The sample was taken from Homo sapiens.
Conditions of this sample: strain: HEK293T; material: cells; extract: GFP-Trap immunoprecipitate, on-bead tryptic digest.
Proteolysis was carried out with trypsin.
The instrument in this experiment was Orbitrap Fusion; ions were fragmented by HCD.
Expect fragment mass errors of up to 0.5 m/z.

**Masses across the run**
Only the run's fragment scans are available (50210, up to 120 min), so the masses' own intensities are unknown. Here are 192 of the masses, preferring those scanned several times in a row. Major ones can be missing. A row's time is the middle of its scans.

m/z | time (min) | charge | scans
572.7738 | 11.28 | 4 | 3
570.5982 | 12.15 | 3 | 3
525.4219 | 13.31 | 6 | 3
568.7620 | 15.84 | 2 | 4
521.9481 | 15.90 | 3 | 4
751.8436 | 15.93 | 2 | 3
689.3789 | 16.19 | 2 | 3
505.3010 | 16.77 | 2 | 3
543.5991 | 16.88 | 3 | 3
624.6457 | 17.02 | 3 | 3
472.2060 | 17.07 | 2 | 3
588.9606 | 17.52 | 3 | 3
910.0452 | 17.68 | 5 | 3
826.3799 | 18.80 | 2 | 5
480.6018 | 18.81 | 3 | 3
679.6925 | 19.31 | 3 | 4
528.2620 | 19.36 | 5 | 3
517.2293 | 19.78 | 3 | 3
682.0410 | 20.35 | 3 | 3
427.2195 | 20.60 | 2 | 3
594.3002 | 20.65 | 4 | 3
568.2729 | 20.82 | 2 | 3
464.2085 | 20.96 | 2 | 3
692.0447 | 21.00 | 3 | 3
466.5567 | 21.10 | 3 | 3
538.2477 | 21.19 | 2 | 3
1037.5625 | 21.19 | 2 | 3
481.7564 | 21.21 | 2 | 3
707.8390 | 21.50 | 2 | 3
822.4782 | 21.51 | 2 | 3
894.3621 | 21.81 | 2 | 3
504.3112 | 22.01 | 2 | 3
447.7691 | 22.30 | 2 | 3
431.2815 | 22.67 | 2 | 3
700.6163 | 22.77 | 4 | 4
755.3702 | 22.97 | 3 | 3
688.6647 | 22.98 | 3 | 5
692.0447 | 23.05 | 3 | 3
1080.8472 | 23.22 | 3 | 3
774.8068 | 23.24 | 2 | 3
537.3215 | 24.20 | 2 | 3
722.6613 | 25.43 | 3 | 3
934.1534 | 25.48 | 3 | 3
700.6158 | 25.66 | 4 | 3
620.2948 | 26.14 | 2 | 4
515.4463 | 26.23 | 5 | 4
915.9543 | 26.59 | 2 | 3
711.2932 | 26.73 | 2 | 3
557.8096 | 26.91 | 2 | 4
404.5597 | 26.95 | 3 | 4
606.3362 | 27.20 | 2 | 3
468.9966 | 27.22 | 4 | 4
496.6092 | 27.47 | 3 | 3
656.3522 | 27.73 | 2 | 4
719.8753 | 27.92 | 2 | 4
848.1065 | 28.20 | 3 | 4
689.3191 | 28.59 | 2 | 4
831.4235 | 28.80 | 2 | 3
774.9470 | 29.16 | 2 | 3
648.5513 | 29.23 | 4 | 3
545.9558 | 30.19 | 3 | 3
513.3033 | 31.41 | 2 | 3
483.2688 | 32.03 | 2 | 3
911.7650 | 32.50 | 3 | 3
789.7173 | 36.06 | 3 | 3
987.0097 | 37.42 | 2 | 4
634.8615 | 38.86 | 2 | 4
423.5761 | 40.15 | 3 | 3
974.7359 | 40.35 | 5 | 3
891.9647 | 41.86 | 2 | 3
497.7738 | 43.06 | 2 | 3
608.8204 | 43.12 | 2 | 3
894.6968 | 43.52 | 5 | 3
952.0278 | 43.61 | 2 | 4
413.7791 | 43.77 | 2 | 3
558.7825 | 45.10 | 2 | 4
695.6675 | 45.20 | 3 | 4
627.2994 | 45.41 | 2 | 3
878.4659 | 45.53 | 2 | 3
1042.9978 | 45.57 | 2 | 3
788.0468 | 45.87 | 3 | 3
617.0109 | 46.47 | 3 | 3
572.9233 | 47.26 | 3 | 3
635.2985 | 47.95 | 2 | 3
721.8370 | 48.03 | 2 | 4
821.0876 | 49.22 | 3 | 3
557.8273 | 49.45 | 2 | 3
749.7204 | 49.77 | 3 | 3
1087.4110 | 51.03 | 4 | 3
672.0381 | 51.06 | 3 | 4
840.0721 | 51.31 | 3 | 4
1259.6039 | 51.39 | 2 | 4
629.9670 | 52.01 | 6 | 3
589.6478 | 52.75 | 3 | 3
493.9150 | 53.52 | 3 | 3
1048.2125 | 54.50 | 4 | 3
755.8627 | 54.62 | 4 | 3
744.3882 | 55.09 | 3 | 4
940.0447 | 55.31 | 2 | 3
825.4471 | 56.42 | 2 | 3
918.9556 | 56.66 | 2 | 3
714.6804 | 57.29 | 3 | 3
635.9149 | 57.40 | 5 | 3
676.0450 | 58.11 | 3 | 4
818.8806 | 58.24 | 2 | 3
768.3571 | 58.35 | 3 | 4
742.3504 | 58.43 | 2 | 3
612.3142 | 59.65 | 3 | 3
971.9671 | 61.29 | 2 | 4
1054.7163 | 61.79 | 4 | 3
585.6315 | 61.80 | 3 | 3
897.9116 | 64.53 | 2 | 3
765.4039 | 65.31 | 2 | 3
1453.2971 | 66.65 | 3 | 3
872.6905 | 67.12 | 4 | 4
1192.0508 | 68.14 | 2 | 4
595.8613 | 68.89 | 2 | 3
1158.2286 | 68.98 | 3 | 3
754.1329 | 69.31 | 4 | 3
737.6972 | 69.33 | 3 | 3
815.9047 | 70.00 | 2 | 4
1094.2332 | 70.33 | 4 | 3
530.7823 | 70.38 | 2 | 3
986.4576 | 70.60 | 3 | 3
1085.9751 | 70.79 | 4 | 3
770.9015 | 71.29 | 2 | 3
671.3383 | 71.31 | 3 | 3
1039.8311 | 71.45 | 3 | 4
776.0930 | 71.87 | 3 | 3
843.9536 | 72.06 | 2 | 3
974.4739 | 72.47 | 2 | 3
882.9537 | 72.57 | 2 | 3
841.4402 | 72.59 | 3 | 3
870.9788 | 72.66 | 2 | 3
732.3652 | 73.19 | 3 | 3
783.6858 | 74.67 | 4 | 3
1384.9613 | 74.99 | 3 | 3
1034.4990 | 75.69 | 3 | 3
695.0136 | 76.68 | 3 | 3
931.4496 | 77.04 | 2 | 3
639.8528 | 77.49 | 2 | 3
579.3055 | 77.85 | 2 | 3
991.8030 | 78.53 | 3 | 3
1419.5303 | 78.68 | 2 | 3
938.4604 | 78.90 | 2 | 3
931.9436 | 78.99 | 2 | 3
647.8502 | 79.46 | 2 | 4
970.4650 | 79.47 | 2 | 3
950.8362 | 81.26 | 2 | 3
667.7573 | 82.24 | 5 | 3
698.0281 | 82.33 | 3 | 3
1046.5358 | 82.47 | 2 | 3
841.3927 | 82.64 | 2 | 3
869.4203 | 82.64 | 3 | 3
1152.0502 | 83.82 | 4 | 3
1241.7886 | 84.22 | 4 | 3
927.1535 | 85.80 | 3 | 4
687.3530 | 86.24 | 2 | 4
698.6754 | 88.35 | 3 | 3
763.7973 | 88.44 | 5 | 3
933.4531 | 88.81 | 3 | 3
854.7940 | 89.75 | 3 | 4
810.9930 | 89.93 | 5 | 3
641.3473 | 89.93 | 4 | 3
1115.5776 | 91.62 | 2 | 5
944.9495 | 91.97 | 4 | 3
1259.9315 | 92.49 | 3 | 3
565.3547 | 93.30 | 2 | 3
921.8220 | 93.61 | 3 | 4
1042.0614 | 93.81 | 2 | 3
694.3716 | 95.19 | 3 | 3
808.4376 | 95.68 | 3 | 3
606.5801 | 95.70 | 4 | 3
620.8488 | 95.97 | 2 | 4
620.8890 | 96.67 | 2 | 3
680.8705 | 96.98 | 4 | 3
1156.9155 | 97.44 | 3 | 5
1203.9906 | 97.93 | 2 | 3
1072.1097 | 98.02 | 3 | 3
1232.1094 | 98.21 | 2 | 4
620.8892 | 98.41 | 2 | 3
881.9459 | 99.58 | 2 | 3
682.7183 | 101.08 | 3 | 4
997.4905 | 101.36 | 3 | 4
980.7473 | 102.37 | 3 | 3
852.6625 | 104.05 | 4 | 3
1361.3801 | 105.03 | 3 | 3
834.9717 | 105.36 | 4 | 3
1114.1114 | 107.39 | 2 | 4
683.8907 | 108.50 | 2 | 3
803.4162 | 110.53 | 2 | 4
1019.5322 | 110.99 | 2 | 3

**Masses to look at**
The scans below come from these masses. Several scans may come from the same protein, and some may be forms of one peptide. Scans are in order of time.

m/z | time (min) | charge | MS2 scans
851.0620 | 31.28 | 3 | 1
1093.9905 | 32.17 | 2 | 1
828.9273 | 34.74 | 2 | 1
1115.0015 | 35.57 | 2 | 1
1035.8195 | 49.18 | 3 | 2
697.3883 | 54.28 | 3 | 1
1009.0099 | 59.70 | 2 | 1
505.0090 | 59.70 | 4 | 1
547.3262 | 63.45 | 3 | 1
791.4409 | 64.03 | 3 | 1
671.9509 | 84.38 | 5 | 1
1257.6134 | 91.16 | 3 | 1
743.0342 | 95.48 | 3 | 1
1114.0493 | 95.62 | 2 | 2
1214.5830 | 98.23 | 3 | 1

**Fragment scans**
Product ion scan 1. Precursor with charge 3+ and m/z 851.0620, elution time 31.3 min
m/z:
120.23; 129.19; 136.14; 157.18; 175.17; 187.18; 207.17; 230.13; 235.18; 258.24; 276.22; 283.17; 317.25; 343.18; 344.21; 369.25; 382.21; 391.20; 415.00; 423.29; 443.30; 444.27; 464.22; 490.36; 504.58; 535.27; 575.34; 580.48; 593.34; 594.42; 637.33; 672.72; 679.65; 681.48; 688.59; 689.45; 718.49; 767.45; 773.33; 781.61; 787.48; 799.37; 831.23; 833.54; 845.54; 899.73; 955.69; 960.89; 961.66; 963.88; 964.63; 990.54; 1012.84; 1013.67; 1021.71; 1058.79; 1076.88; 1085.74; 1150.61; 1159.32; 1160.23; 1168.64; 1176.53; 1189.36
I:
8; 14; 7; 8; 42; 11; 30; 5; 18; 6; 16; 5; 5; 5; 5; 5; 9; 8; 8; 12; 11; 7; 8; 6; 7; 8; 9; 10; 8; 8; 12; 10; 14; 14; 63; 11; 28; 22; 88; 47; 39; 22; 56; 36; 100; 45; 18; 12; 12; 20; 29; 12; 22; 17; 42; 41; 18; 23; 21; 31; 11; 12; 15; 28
Assigned peaks: 175.17 y1, 575.34 y4, 845.54 y6, 423.29 y6 2+, 688.59 y11 2+, 781.61 y13 2+, 831.23 y14 2+, 899.73 y15 2+, 963.88 y16 2+, 1021.71 y17 2+, 681.48 y17 3+, 1085.74 y18 2+, 1159.32 y19 2+, 773.33 y19 3+, 235.18 b2, 382.21 b3, 990.54 b8, 1176.53 b10, 1189.36 b20 2+, 157.18 y1-H2O, 207.17 a2, 120.23 imm(F)
Peptide: SFFQDEHVADSENAENRPFRR [0.99]
Protein: Protein PRRC2B (PRRC2B, Q5JSZ5)

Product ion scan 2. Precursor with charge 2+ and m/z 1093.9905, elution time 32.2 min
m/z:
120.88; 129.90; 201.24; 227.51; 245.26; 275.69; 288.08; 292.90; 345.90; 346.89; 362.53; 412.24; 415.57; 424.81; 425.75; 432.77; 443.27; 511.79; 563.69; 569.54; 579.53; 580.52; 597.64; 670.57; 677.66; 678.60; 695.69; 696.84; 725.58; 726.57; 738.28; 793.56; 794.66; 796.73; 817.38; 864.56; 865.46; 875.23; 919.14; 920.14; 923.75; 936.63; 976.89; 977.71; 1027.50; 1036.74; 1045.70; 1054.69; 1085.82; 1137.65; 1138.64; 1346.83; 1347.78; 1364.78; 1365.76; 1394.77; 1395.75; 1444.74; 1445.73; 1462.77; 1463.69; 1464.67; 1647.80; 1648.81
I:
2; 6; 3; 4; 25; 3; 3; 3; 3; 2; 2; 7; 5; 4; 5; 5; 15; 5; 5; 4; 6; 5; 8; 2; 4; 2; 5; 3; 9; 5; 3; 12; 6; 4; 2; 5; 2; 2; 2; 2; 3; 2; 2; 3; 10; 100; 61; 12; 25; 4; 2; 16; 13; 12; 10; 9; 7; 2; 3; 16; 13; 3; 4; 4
Assigned peaks: 793.56 y7, 864.56 y8, 1365.76 y13, 1462.77 y14, 875.23 y17 2+, 725.58 b7, 936.63 b9, 1394.77 b14, 695.69 y7-H3PO4, 1364.78 y14-H3PO4, 1444.74 y14-H2O, 1445.73 y14-NH3, 579.53 b6-H2O, 1647.80 b17-H3PO4, 923.75 b19-H3PO4 2+, 726.57 b7 iso1, 865.46 y8 iso1, 1395.75 b14 iso1, 1463.69 y14 iso1, 1648.81 b17-H3PO4 iso1
Peptide: FSGFSAKPNNSGEAPSS(ph)PTPK [0.45]; or FSGFSAKPNNSGEAPSSPT(ph)PK [0.35]; or FSGFSAKPNNSGEAPS(ph)SPTPK [0.10]
Localization is not certain.
Protein: DNA ligase 3 (LIG3, P49916)

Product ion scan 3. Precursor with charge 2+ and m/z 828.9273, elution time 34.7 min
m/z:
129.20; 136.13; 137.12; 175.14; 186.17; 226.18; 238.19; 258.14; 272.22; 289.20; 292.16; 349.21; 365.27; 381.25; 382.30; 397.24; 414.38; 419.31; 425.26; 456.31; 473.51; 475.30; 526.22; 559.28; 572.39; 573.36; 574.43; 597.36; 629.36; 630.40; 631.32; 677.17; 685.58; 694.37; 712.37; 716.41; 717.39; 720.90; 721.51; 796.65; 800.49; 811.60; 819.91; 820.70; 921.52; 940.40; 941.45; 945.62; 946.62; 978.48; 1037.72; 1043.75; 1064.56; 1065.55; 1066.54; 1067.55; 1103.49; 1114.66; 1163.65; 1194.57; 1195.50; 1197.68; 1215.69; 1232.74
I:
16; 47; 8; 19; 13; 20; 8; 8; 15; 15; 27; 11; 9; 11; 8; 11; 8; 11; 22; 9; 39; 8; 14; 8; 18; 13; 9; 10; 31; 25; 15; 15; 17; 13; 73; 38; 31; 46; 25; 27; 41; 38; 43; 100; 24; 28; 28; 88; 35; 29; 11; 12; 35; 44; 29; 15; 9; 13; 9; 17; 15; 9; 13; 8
Assigned peaks: 175.14 y1, 272.22 y2, 419.31 y3, 945.62 y8, 473.51 y8 2+, 1232.74 y11, 685.58 y12 2+, 720.90 y13 2+, 425.26 b4, 526.22 b5, 597.36 b6, 712.37 b7, 1114.66 y10-NH3, 1215.69 y11-NH3, 694.37 b7-H2O, 1064.56 b11-H2O, 397.24 a4, 819.91 parent-H2O 2+, 946.62 y8 iso1
Peptide: SEAHTADGISIRFPR [0.99]
Protein: DNA ligase 3 (LIG3, P49916)

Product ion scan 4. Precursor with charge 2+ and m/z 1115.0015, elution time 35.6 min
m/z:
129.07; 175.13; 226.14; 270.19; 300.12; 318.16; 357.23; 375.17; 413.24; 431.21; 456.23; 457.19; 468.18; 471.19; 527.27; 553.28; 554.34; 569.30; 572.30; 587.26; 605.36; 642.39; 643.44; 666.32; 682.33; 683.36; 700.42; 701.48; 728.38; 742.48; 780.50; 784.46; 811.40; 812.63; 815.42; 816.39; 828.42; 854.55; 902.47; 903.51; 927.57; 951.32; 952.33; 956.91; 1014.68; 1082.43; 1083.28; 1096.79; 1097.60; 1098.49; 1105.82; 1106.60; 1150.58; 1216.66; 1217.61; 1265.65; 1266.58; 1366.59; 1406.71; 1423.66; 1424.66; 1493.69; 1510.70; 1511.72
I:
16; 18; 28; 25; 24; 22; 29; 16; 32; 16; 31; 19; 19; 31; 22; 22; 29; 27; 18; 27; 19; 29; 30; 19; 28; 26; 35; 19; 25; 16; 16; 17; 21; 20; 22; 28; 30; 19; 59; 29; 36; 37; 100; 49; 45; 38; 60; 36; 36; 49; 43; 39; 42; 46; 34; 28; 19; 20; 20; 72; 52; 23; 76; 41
Assigned peaks: 413.24 y3, 527.27 y4, 728.38 y6, 815.42 y7, 902.47 y8, 1150.58 y10, 1265.65 y11, 1366.59 y12, 1423.66 y13, 1510.70 y14, 927.57 y17 2+, 175.13 b2, 375.17 b4, 605.36 b6, 129.07 y1-H2O, 1406.71 y13-NH3, 1493.69 y14-NH3, 270.19 b3-H2O, 357.23 b4-H2O, 587.26 b6-H2O, 700.42 b7-H2O, 1105.82 parent-H2O 2+, 701.48 b7-H2O iso1, 903.51 y8 iso1, 1266.58 y11 iso1, 1424.66 y13 iso1, 1511.72 y14 iso1
Peptide: SSISETLSGTDTFSSSNNHEK via the M+1 peak [0.99]
Protein: Cell division cycle-associated protein 2 (CDCA2, Q69YH5)

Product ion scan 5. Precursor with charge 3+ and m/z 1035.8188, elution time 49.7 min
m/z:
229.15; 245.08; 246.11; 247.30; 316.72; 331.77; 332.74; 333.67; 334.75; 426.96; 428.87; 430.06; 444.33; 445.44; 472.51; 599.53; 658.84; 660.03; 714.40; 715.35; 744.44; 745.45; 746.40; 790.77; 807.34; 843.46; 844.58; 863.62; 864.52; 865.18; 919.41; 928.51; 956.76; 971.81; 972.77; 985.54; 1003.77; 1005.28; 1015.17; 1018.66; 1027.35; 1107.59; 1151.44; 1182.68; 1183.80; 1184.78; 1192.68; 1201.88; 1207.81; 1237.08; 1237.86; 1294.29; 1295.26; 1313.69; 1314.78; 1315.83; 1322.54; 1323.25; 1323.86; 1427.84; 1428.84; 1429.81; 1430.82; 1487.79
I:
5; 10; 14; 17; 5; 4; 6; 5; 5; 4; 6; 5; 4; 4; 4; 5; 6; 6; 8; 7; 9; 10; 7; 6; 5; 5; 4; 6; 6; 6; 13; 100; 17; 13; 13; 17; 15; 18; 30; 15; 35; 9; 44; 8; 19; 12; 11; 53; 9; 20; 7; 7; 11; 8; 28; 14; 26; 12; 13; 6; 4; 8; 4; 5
Assigned peaks: 599.53 y5, 956.76 y8, 1183.80 y10, 1314.78 y11, 1427.84 y12, 985.54 y17 2+, 1107.59 y19 2+, 1151.44 y20 2+, 1201.88 y21 2+, 1237.08 y22 2+, 1294.29 y23 2+, 1322.54 y24 2+, 1192.68 y21-H2O 2+, 1313.69 y24-H2O 2+, 444.33 b5-H2O, 1184.78 y10 iso1, 1315.83 y11 iso1, 1428.84 y12 iso1
Peptide: SSSSLGNATSDEDPNTN(deam)IMNINENKNIPK [0.30]; or SSSSLGNATSDEDPN(deam)TNIMNINENKNIPK [0.20]; or SSSSLGNATSDEDPNTNIMNINEN(deam)KNIPK [0.15]; or SSSSLGNATSDEDPNTNIMNINENKN(deam)IPK [0.10]
Localization is not certain.
Protein: Cell division cycle-associated protein 2 (CDCA2, Q69YH5), if the peptide is right

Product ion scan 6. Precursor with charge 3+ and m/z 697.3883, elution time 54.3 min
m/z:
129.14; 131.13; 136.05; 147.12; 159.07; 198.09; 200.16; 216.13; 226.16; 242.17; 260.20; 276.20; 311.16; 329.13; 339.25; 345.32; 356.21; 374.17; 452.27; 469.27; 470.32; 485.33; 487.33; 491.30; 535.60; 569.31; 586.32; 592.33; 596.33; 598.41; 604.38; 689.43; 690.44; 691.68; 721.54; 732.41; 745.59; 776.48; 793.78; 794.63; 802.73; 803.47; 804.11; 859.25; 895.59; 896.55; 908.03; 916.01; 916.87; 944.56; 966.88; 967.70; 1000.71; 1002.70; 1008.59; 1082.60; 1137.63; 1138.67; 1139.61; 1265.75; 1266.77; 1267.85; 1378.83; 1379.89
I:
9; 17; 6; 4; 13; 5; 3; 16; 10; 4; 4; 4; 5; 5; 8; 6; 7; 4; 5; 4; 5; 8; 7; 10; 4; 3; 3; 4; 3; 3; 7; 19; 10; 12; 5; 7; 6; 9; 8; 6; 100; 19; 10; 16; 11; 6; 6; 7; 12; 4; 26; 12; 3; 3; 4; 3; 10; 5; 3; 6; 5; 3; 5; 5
Assigned peaks: 147.12 y1, 276.20 y2, 491.30 y4, 604.38 y5, 732.41 y6, 895.59 y7, 1008.59 y8, 1137.63 y9, 569.31 y9 2+, 1265.75 y10, 1378.83 y11, 802.73 y13 2+, 859.25 y14 2+, 916.01 y15 2+, 966.88 y16 2+, 159.07 b2, 260.20 b3, 374.17 b4, 487.33 b5, 1082.60 b10, 598.41 b11 2+, 908.03 b16 2+, 129.14 y1-H2O, 586.32 y5-H2O, 242.17 b3-H2O, 356.21 b4-H2O, 469.27 b5-H2O, 470.32 b5-NH3, 131.13 a2, 691.68 parent-H2O 3+, 136.05 imm(Y), 896.55 y7 iso1, 1138.67 y9 iso1, 1266.77 y10 iso1, 1379.89 y11 iso1
Peptide: SATNLPQLKELYQLSKEK [0.99]
Protein: DNA ligase 3 (LIG3, P49916)

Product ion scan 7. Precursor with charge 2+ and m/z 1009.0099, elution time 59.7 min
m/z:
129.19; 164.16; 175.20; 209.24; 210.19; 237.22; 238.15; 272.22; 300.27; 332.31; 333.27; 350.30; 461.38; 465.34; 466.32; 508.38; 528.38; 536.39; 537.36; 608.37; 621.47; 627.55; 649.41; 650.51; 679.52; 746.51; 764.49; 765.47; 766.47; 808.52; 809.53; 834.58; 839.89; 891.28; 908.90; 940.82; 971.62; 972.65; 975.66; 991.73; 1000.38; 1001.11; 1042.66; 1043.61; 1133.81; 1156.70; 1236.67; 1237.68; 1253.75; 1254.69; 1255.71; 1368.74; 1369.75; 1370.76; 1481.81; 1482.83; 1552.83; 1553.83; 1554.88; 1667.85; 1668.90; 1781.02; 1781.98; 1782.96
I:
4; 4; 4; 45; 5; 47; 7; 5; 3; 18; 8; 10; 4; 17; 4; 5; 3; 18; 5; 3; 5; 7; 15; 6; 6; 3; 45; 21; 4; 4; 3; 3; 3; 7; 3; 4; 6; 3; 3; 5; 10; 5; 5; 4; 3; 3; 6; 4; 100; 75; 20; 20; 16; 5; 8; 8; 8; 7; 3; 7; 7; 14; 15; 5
Assigned peaks: 175.20 y1, 461.38 y4, 608.37 y5, 679.52 y6, 808.52 y7, 971.62 y8, 1042.66 y9, 1156.70 y10, 1253.75 y11, 627.55 y11 2+, 1368.74 y12, 1481.81 y13, 1552.83 y14, 1781.02 y16, 891.28 y16 2+, 237.22 b2, 350.30 b3, 465.34 b4, 536.39 b5, 649.41 b6, 764.49 b7, 975.66 b9, 1236.67 y11-NH3, 332.31 b3-H2O, 746.51 b7-H2O, 209.24 a2, 508.38 a5, 621.47 a6, 1000.38 parent-H2O 2+, 466.32 b4 iso1, 537.36 b5 iso1, 650.51 b6 iso1, 765.47 b7 iso1, 972.65 y8 iso1, 1043.61 y9 iso1, 1237.68 y11-NH3 iso1, 1254.69 y11 iso1, 1369.75 y12 iso1, 1482.83 y13 iso1, 1553.83 y14 iso1, 1781.98 y16 iso1
Peptide: HVLDALDPNAYEAFKASR [0.99]
Protein: DNA ligase 3 (LIG3, P49916)

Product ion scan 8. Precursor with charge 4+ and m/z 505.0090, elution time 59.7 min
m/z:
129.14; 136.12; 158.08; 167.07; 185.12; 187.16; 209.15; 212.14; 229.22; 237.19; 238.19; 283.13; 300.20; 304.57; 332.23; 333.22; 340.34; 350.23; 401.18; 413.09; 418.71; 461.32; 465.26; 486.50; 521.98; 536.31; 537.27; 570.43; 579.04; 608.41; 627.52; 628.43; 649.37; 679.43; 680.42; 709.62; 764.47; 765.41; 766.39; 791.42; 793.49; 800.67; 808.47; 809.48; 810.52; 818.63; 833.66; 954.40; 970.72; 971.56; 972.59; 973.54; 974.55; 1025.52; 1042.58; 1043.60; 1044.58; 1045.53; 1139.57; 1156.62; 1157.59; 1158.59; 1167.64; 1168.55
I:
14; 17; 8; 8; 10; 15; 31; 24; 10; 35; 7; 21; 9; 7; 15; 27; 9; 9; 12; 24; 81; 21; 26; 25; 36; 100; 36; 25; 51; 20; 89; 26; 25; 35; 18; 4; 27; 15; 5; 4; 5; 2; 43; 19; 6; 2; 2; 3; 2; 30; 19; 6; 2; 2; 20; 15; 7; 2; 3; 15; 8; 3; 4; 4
Same neutral mass as scan 7, in a different charge state and at about the same time. Recurring here: that scan's y4, y5, y6, y7, y8, y9, y10 and y11 2+.
Assigned peaks: 333.22 y3, 167.07 y3 2+, 461.32 y4, 608.41 y5, 679.43 y6, 340.34 y6 2+, 808.47 y7, 971.56 y8, 486.50 y8 2+, 1042.58 y9, 521.98 y9 2+, 1156.62 y10, 579.04 y10 2+, 627.52 y11 2+, 418.71 y11 3+, 237.19 b2, 350.23 b3, 465.26 b4, 536.31 b5, 649.37 b6, 764.47 b7, 158.08 y1-NH3, 791.42 y7-NH3, 1139.57 y10-NH3, 332.23 b3-H2O, 209.15 a2, 136.12 imm(Y), 537.27 b5 iso1, 680.42 y6 iso1, 765.41 b7 iso1, 809.48 y7 iso1, 972.59 y8 iso1, 1043.60 y9 iso1, 1157.59 y10 iso1
Peptide: HVLDALDPNAYEAFKASR [0.99]
Protein: DNA ligase 3 (LIG3, P49916)

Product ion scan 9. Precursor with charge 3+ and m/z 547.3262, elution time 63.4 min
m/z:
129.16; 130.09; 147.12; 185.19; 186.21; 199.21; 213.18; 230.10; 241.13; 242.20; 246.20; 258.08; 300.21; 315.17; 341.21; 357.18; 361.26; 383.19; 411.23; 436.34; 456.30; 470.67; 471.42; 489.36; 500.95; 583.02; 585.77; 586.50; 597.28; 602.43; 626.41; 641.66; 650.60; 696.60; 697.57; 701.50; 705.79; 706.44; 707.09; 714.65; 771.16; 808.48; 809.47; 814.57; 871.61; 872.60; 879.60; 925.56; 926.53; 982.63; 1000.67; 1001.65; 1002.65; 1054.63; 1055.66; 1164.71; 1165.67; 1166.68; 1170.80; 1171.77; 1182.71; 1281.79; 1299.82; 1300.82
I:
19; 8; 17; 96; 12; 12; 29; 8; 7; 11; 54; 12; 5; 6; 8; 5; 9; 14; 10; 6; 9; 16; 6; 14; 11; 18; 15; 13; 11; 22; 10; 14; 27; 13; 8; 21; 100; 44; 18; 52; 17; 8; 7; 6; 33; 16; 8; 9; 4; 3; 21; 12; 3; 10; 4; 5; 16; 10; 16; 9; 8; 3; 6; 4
Assigned peaks: 147.12 y1, 246.20 y2, 361.26 y3, 489.36 y4, 602.43 y5, 701.50 y6, 814.57 y7, 871.61 y8, 436.34 y8 2+, 1000.67 y9, 500.95 y9 2+, 1170.80 y11, 585.77 y11 2+, 1299.82 y12, 650.60 y12 2+, 714.65 y13 2+, 771.16 y14 2+, 213.18 b2, 341.21 b3, 129.16 y1-H2O, 471.42 y4-H2O, 982.63 y9-H2O, 1281.79 y12-H2O, 641.66 y12-H2O 2+, 808.48 b8-H2O, 185.19 a2, 470.67 b9 2+ or y13-H2O 3+, 872.60 y8 iso1, 1001.65 y9 iso1, 1171.77 y11 iso1, 1300.82 y12 iso1
Peptide: VIQEGLEGLVLKDVK [0.99]
Protein: DNA ligase 3 (LIG3, P49916)

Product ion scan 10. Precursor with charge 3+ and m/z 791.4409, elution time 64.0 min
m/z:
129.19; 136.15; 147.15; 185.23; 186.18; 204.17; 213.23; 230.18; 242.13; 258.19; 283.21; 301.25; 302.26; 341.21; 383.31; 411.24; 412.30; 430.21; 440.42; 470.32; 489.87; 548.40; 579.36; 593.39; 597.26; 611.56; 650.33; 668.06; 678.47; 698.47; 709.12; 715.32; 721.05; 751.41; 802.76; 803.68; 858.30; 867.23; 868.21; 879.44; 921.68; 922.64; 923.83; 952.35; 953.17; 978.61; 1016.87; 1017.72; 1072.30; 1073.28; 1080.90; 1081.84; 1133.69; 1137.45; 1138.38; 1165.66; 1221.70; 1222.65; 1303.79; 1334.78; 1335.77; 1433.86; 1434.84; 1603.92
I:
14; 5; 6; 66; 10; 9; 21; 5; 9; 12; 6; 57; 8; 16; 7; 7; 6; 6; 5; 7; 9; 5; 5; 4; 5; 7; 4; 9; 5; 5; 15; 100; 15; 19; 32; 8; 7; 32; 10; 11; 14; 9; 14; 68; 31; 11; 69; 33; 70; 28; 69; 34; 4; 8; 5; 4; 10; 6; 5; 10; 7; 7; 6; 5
Against scan 9, this peptide measures about 732.34 Da heavier. Shared peaks include scan 9's b2, b3 and y1. Shifted by that mass: scan 9's y2 to 978.61 (y9 here), y4 to 1221.70 (y11 here), y5 to 1334.78 (y12 here), y6 to 1433.86 (y13 here), y8 to 1603.92 (y15 here).
Assigned peaks: 147.15 y1, 204.17 y2, 301.25 y3, 430.21 y4, 593.39 y5, 751.41 y7, 879.44 y8, 440.42 y8 2+, 978.61 y9, 489.87 y9 2+, 1221.70 y11, 611.56 y11 2+, 1334.78 y12, 668.06 y12 2+, 1433.86 y13, 1603.92 y15, 802.76 y15 2+, 867.23 y16 2+, 923.83 y17 2+, 952.35 y18 2+, 1016.87 y19 2+, 1080.90 y20 2+, 721.05 y20 3+, 1137.45 y21 2+, 213.23 b2, 341.21 b3, 470.32 b4, 129.19 y1-H2O, 283.21 y3-H2O, 921.68 b9-H2O, 1133.69 b11-H2O, 185.23 a2, 136.15 imm(Y), 922.64 b9-H2O iso1, 1222.65 y11 iso1, 1335.77 y12 iso1, 1434.84 y13 iso1
Peptide: VIQEGLEGLVLKDVKGTYEPGK [0.99]
Protein: DNA ligase 3 (LIG3, P49916)

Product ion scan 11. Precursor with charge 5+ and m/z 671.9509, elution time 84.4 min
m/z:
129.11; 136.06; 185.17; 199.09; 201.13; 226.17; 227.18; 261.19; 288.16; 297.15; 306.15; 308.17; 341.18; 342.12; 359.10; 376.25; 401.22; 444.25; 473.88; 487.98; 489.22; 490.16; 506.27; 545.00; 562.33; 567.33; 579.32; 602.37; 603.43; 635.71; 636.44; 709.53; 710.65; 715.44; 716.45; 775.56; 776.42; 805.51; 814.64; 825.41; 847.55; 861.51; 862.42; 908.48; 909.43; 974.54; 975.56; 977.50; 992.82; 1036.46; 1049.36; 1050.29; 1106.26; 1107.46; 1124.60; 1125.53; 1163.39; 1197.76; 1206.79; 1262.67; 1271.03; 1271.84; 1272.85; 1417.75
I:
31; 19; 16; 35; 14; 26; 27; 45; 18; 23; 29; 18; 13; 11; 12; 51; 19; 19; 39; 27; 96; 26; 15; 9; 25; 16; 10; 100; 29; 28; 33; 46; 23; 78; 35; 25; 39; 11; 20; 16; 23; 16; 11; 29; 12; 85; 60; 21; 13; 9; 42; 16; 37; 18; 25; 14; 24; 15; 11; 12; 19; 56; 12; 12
Assigned peaks: 261.19 y2, 376.25 y3, 489.22 y4, 602.37 y5, 715.44 y6, 814.64 y7, 308.17 b3, 861.51 b7, 974.54 b8, 487.98 b8 2+, 1417.75 b12, 709.53 b12 2+, 992.82 b18 2+, 1049.36 b19 2+, 1163.39 b21 2+, 1206.79 b22 2+, 1271.03 b23 2+, 129.11 y1-H2O, 359.10 y3-NH3, 1197.76 b22-H2O 2+, 136.06 imm(Y), 490.16 y4 iso1, 603.43 y5 iso1, 716.45 y6 iso1, 862.42 b7 iso1, 975.56 b8 iso1
Peptide: VAHFKDYIPQAFPGGHSMILDSEVLLIDNK via the M+1 peak [0.99]
Protein: DNA ligase 3 (LIG3, P49916)

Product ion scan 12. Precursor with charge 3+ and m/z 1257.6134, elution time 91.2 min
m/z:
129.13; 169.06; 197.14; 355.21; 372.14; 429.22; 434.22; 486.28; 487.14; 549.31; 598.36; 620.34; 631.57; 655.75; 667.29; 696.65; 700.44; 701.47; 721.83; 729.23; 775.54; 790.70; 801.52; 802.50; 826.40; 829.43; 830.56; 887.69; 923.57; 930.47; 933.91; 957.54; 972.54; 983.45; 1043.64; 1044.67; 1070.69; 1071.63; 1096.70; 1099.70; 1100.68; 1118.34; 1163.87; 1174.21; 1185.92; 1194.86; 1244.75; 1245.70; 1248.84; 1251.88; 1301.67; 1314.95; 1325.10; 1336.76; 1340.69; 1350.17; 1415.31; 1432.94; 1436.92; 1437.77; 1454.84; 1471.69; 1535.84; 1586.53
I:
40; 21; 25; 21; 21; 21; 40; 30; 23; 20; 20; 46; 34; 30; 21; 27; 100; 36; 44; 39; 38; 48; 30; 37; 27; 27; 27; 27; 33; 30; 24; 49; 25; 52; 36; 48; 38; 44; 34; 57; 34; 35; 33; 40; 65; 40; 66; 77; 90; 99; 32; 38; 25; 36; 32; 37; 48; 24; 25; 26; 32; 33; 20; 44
Assigned peaks: 434.22 y4, 549.31 y5, 620.34 y6, 1340.69 y12, 1350.17 y23 2+, 1471.69 y25 2+, 1535.84 y26 2+, 1586.53 y27 2+, 486.28 b4, 700.44 b6, 829.43 b7, 1071.63 b9, 129.13 y1-H2O, 1099.70 y10 or y19 2+, 701.47 b6 iso1
Peptide: KIEDLTELEGWEELEDNEKEQITQHIADLSSK via the M+1 peak [0.55]; or KIEDLTELEGWEELEDN(deam)EKEQITQHIADLSSK [0.25]
The 1 Da shift has two readings: isotope or deamidation.
Protein: DNA ligase 3 (LIG3, P49916), if the peptide is right

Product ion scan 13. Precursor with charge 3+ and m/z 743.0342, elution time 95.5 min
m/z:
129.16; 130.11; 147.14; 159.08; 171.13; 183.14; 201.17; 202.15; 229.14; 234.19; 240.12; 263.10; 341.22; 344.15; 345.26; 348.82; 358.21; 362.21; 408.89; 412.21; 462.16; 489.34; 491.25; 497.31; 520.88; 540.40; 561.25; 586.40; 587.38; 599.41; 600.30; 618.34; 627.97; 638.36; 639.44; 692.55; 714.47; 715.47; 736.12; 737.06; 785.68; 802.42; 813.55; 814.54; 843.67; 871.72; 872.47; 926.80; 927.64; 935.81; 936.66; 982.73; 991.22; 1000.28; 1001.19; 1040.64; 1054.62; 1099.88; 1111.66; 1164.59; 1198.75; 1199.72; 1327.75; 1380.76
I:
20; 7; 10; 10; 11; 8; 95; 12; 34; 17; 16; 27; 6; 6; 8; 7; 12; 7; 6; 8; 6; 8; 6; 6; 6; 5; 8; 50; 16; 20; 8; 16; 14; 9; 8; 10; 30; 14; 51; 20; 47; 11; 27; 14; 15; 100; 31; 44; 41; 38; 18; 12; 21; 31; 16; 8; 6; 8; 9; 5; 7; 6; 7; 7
Assigned peaks: 147.14 y1, 234.19 y2, 362.21 y3, 491.25 y4, 638.36 y5, 1040.64 y8, 520.88 y8 2+, 627.97 y10 2+, 692.55 y11 2+, 462.16 y11 3+, 736.12 y12 2+, 785.68 y13 2+, 871.72 y15 2+, 935.81 y16 2+, 1000.28 y17 2+, 229.14 b2, 358.21 b3, 129.16 y1-H2O, 344.15 y3-H2O, 345.26 y3-NH3, 991.22 y17-H2O 2+, 201.17 a2
Peptide: DLEQGDVSETIRVFFEQSK [0.99]
Protein: DNA ligase 3 (LIG3, P49916)

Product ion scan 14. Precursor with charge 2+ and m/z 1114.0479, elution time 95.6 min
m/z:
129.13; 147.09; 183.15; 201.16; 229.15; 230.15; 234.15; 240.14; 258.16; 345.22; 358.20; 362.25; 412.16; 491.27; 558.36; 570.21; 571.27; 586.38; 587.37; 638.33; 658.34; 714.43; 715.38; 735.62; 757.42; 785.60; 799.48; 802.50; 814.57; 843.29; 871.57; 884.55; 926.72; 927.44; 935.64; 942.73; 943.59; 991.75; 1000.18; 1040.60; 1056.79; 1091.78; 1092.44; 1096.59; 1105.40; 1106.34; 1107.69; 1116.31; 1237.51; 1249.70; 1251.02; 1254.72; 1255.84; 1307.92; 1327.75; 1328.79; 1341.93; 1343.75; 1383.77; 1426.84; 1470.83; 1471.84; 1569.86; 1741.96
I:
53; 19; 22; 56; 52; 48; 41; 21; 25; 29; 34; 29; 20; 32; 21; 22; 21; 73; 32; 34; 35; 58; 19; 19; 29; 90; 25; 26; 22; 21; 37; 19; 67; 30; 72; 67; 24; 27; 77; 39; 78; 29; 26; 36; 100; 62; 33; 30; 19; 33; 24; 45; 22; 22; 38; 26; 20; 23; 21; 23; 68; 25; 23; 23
Same neutral mass as scan 13, at another charge and at about the same time. Shared peaks include that scan's y2, y3, y4, y5, y8, y15 2+, y16 2+ and y17 2+.
Assigned peaks: 147.09 y1, 234.15 y2, 362.25 y3, 491.27 y4, 638.33 y5, 884.55 y7, 1040.60 y8, 1254.72 y10, 1383.77 y11, 1470.83 y12, 1569.86 y13, 843.29 y14 2+, 1741.96 y15, 871.57 y15 2+, 935.64 y16 2+, 1000.18 y17 2+, 1056.79 y18 2+, 229.15 b2, 358.20 b3, 658.34 b6, 757.42 b7, 1343.75 b12, 129.13 y1-H2O, 345.22 y3-NH3, 201.16 a2, 785.60 y13 2+ or y6, 1105.40 parent-H2O 2+, 1255.84 y10 iso1, 1471.84 y12 iso1
Peptide: DLEQGDVSETIRVFFEQSK [0.99]
Protein: DNA ligase 3 (LIG3, P49916)

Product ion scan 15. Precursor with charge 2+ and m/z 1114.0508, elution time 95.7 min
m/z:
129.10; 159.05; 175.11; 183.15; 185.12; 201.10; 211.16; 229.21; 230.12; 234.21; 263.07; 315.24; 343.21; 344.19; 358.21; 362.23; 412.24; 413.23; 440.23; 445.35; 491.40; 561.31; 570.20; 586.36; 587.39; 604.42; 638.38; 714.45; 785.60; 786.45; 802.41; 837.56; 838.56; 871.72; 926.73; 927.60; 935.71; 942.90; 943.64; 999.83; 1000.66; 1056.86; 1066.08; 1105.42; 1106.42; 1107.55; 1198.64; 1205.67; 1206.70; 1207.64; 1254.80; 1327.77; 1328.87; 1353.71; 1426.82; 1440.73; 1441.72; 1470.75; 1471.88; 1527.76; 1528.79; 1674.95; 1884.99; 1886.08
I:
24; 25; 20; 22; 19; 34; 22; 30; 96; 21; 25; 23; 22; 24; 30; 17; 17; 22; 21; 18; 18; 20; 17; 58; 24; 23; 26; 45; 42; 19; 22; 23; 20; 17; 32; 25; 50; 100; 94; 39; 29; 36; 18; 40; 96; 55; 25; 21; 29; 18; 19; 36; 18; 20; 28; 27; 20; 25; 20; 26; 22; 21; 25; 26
Same precursor as scan 14 and at about the same time. The peaks in common include scan 14's y4, y5, y10, y12, y15 2+, y16 2+, y17 2+ and y18 2+.
Assigned peaks: 234.21 y2, 362.23 y3, 491.40 y4, 638.38 y5, 1254.80 y10, 1470.75 y12, 871.72 y15 2+, 935.71 y16 2+, 999.83 y17 2+, 1056.86 y18 2+, 229.21 b2, 358.21 b3, 129.10 y1-H2O, 344.19 y3-H2O, 926.73 y16-H2O 2+, 211.16 b2-H2O, 201.10 a2, 785.60 y6 or y13 2+, 1105.42 parent-H2O 2+, 1471.88 y12 iso1
Peptide: DLEQGDVSETIRVFFEQSK [0.99]
Protein: DNA ligase 3 (LIG3, P49916)

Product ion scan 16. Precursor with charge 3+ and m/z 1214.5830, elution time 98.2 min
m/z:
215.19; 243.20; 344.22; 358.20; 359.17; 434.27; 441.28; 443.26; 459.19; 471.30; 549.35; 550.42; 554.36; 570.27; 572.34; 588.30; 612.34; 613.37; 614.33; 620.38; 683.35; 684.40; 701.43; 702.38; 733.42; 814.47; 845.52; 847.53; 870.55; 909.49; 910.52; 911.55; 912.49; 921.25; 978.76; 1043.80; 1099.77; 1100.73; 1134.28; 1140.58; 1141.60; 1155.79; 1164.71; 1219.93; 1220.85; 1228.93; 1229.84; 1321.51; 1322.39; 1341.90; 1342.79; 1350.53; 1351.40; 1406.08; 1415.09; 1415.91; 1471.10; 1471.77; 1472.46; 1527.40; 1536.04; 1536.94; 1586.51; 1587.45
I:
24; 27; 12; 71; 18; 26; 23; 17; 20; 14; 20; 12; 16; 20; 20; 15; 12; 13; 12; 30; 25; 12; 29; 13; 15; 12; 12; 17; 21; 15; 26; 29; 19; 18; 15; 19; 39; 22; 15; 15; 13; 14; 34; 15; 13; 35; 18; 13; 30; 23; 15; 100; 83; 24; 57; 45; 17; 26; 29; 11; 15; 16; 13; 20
Assigned peaks: 434.27 y4, 549.35 y5, 620.38 y6, 733.42 y7, 870.55 y8, 921.25 y16 2+, 978.76 y17 2+, 1228.93 y21 2+, 1350.53 y23 2+, 1415.09 y24 2+, 1536.04 y26 2+, 1586.51 y27 2+, 1134.28 y29 3+, 243.20 b2, 358.20 b3, 471.30 b4, 572.34 b5, 701.43 b6, 814.47 b7, 554.36 b5-H2O, 683.35 b6-H2O, 215.19 a2, 443.26 a4, 1099.77 y19 2+ or y10, 359.17 b3 iso1, 684.40 b6-H2O iso1, 702.38 b6 iso1
Peptide: IEDLTELEGWEELEDNEKEQITQHIADLSSK [0.99]
Protein: DNA ligase 3 (LIG3, P49916)

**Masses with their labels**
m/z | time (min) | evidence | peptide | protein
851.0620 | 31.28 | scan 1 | SFFQDEHVADSENAENRPFRR | PRRC2B
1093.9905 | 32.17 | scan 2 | FSGFSAKPNNSGEAPSS(ph)PTPK (site uncertain) | LIG3
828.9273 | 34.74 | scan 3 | SEAHTADGISIRFPR | LIG3
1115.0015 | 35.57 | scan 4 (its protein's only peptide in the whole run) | SSISETLSGTDTFSSSNNHEK via the M+1 peak | CDCA2 (rests on one peptide)
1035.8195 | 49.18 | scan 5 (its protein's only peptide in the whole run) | SSSSLGNATSDEDPNTN(deam)IMNINENKNIPK (only a guess) | CDCA2, if the peptide is right (rests on one peptide)
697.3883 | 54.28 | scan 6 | SATNLPQLKELYQLSKEK | LIG3
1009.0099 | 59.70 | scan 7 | HVLDALDPNAYEAFKASR | LIG3
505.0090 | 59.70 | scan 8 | HVLDALDPNAYEAFKASR | LIG3
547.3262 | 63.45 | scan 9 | VIQEGLEGLVLKDVK | LIG3
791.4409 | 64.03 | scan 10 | VIQEGLEGLVLKDVKGTYEPGK | LIG3
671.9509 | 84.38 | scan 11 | VAHFKDYIPQAFPGGHSMILDSEVLLIDNK via the M+1 peak | LIG3
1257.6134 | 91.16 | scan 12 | KIEDLTELEGWEELEDNEKEQITQHIADLSSK via the M+1 peak (uncertain) | LIG3, if the peptide is right
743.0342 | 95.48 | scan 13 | DLEQGDVSETIRVFFEQSK | LIG3
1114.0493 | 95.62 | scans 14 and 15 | DLEQGDVSETIRVFFEQSK | LIG3
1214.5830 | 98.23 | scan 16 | IEDLTELEGWEELEDNEKEQITQHIADLSSK | LIG3

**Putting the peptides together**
- Scans 2, 3, 6, 7, 8, 9, 10, 11, 13, 14, 15 and 16: 9 peptides of DNA ligase 3 (LIG3, P49916). These scans cover residues 157-187, 226-246, 344-362, 428-445, 538-567, 649-670, 792-806 and 818-835 of its 1009 residues. Scan 12 may belong here too.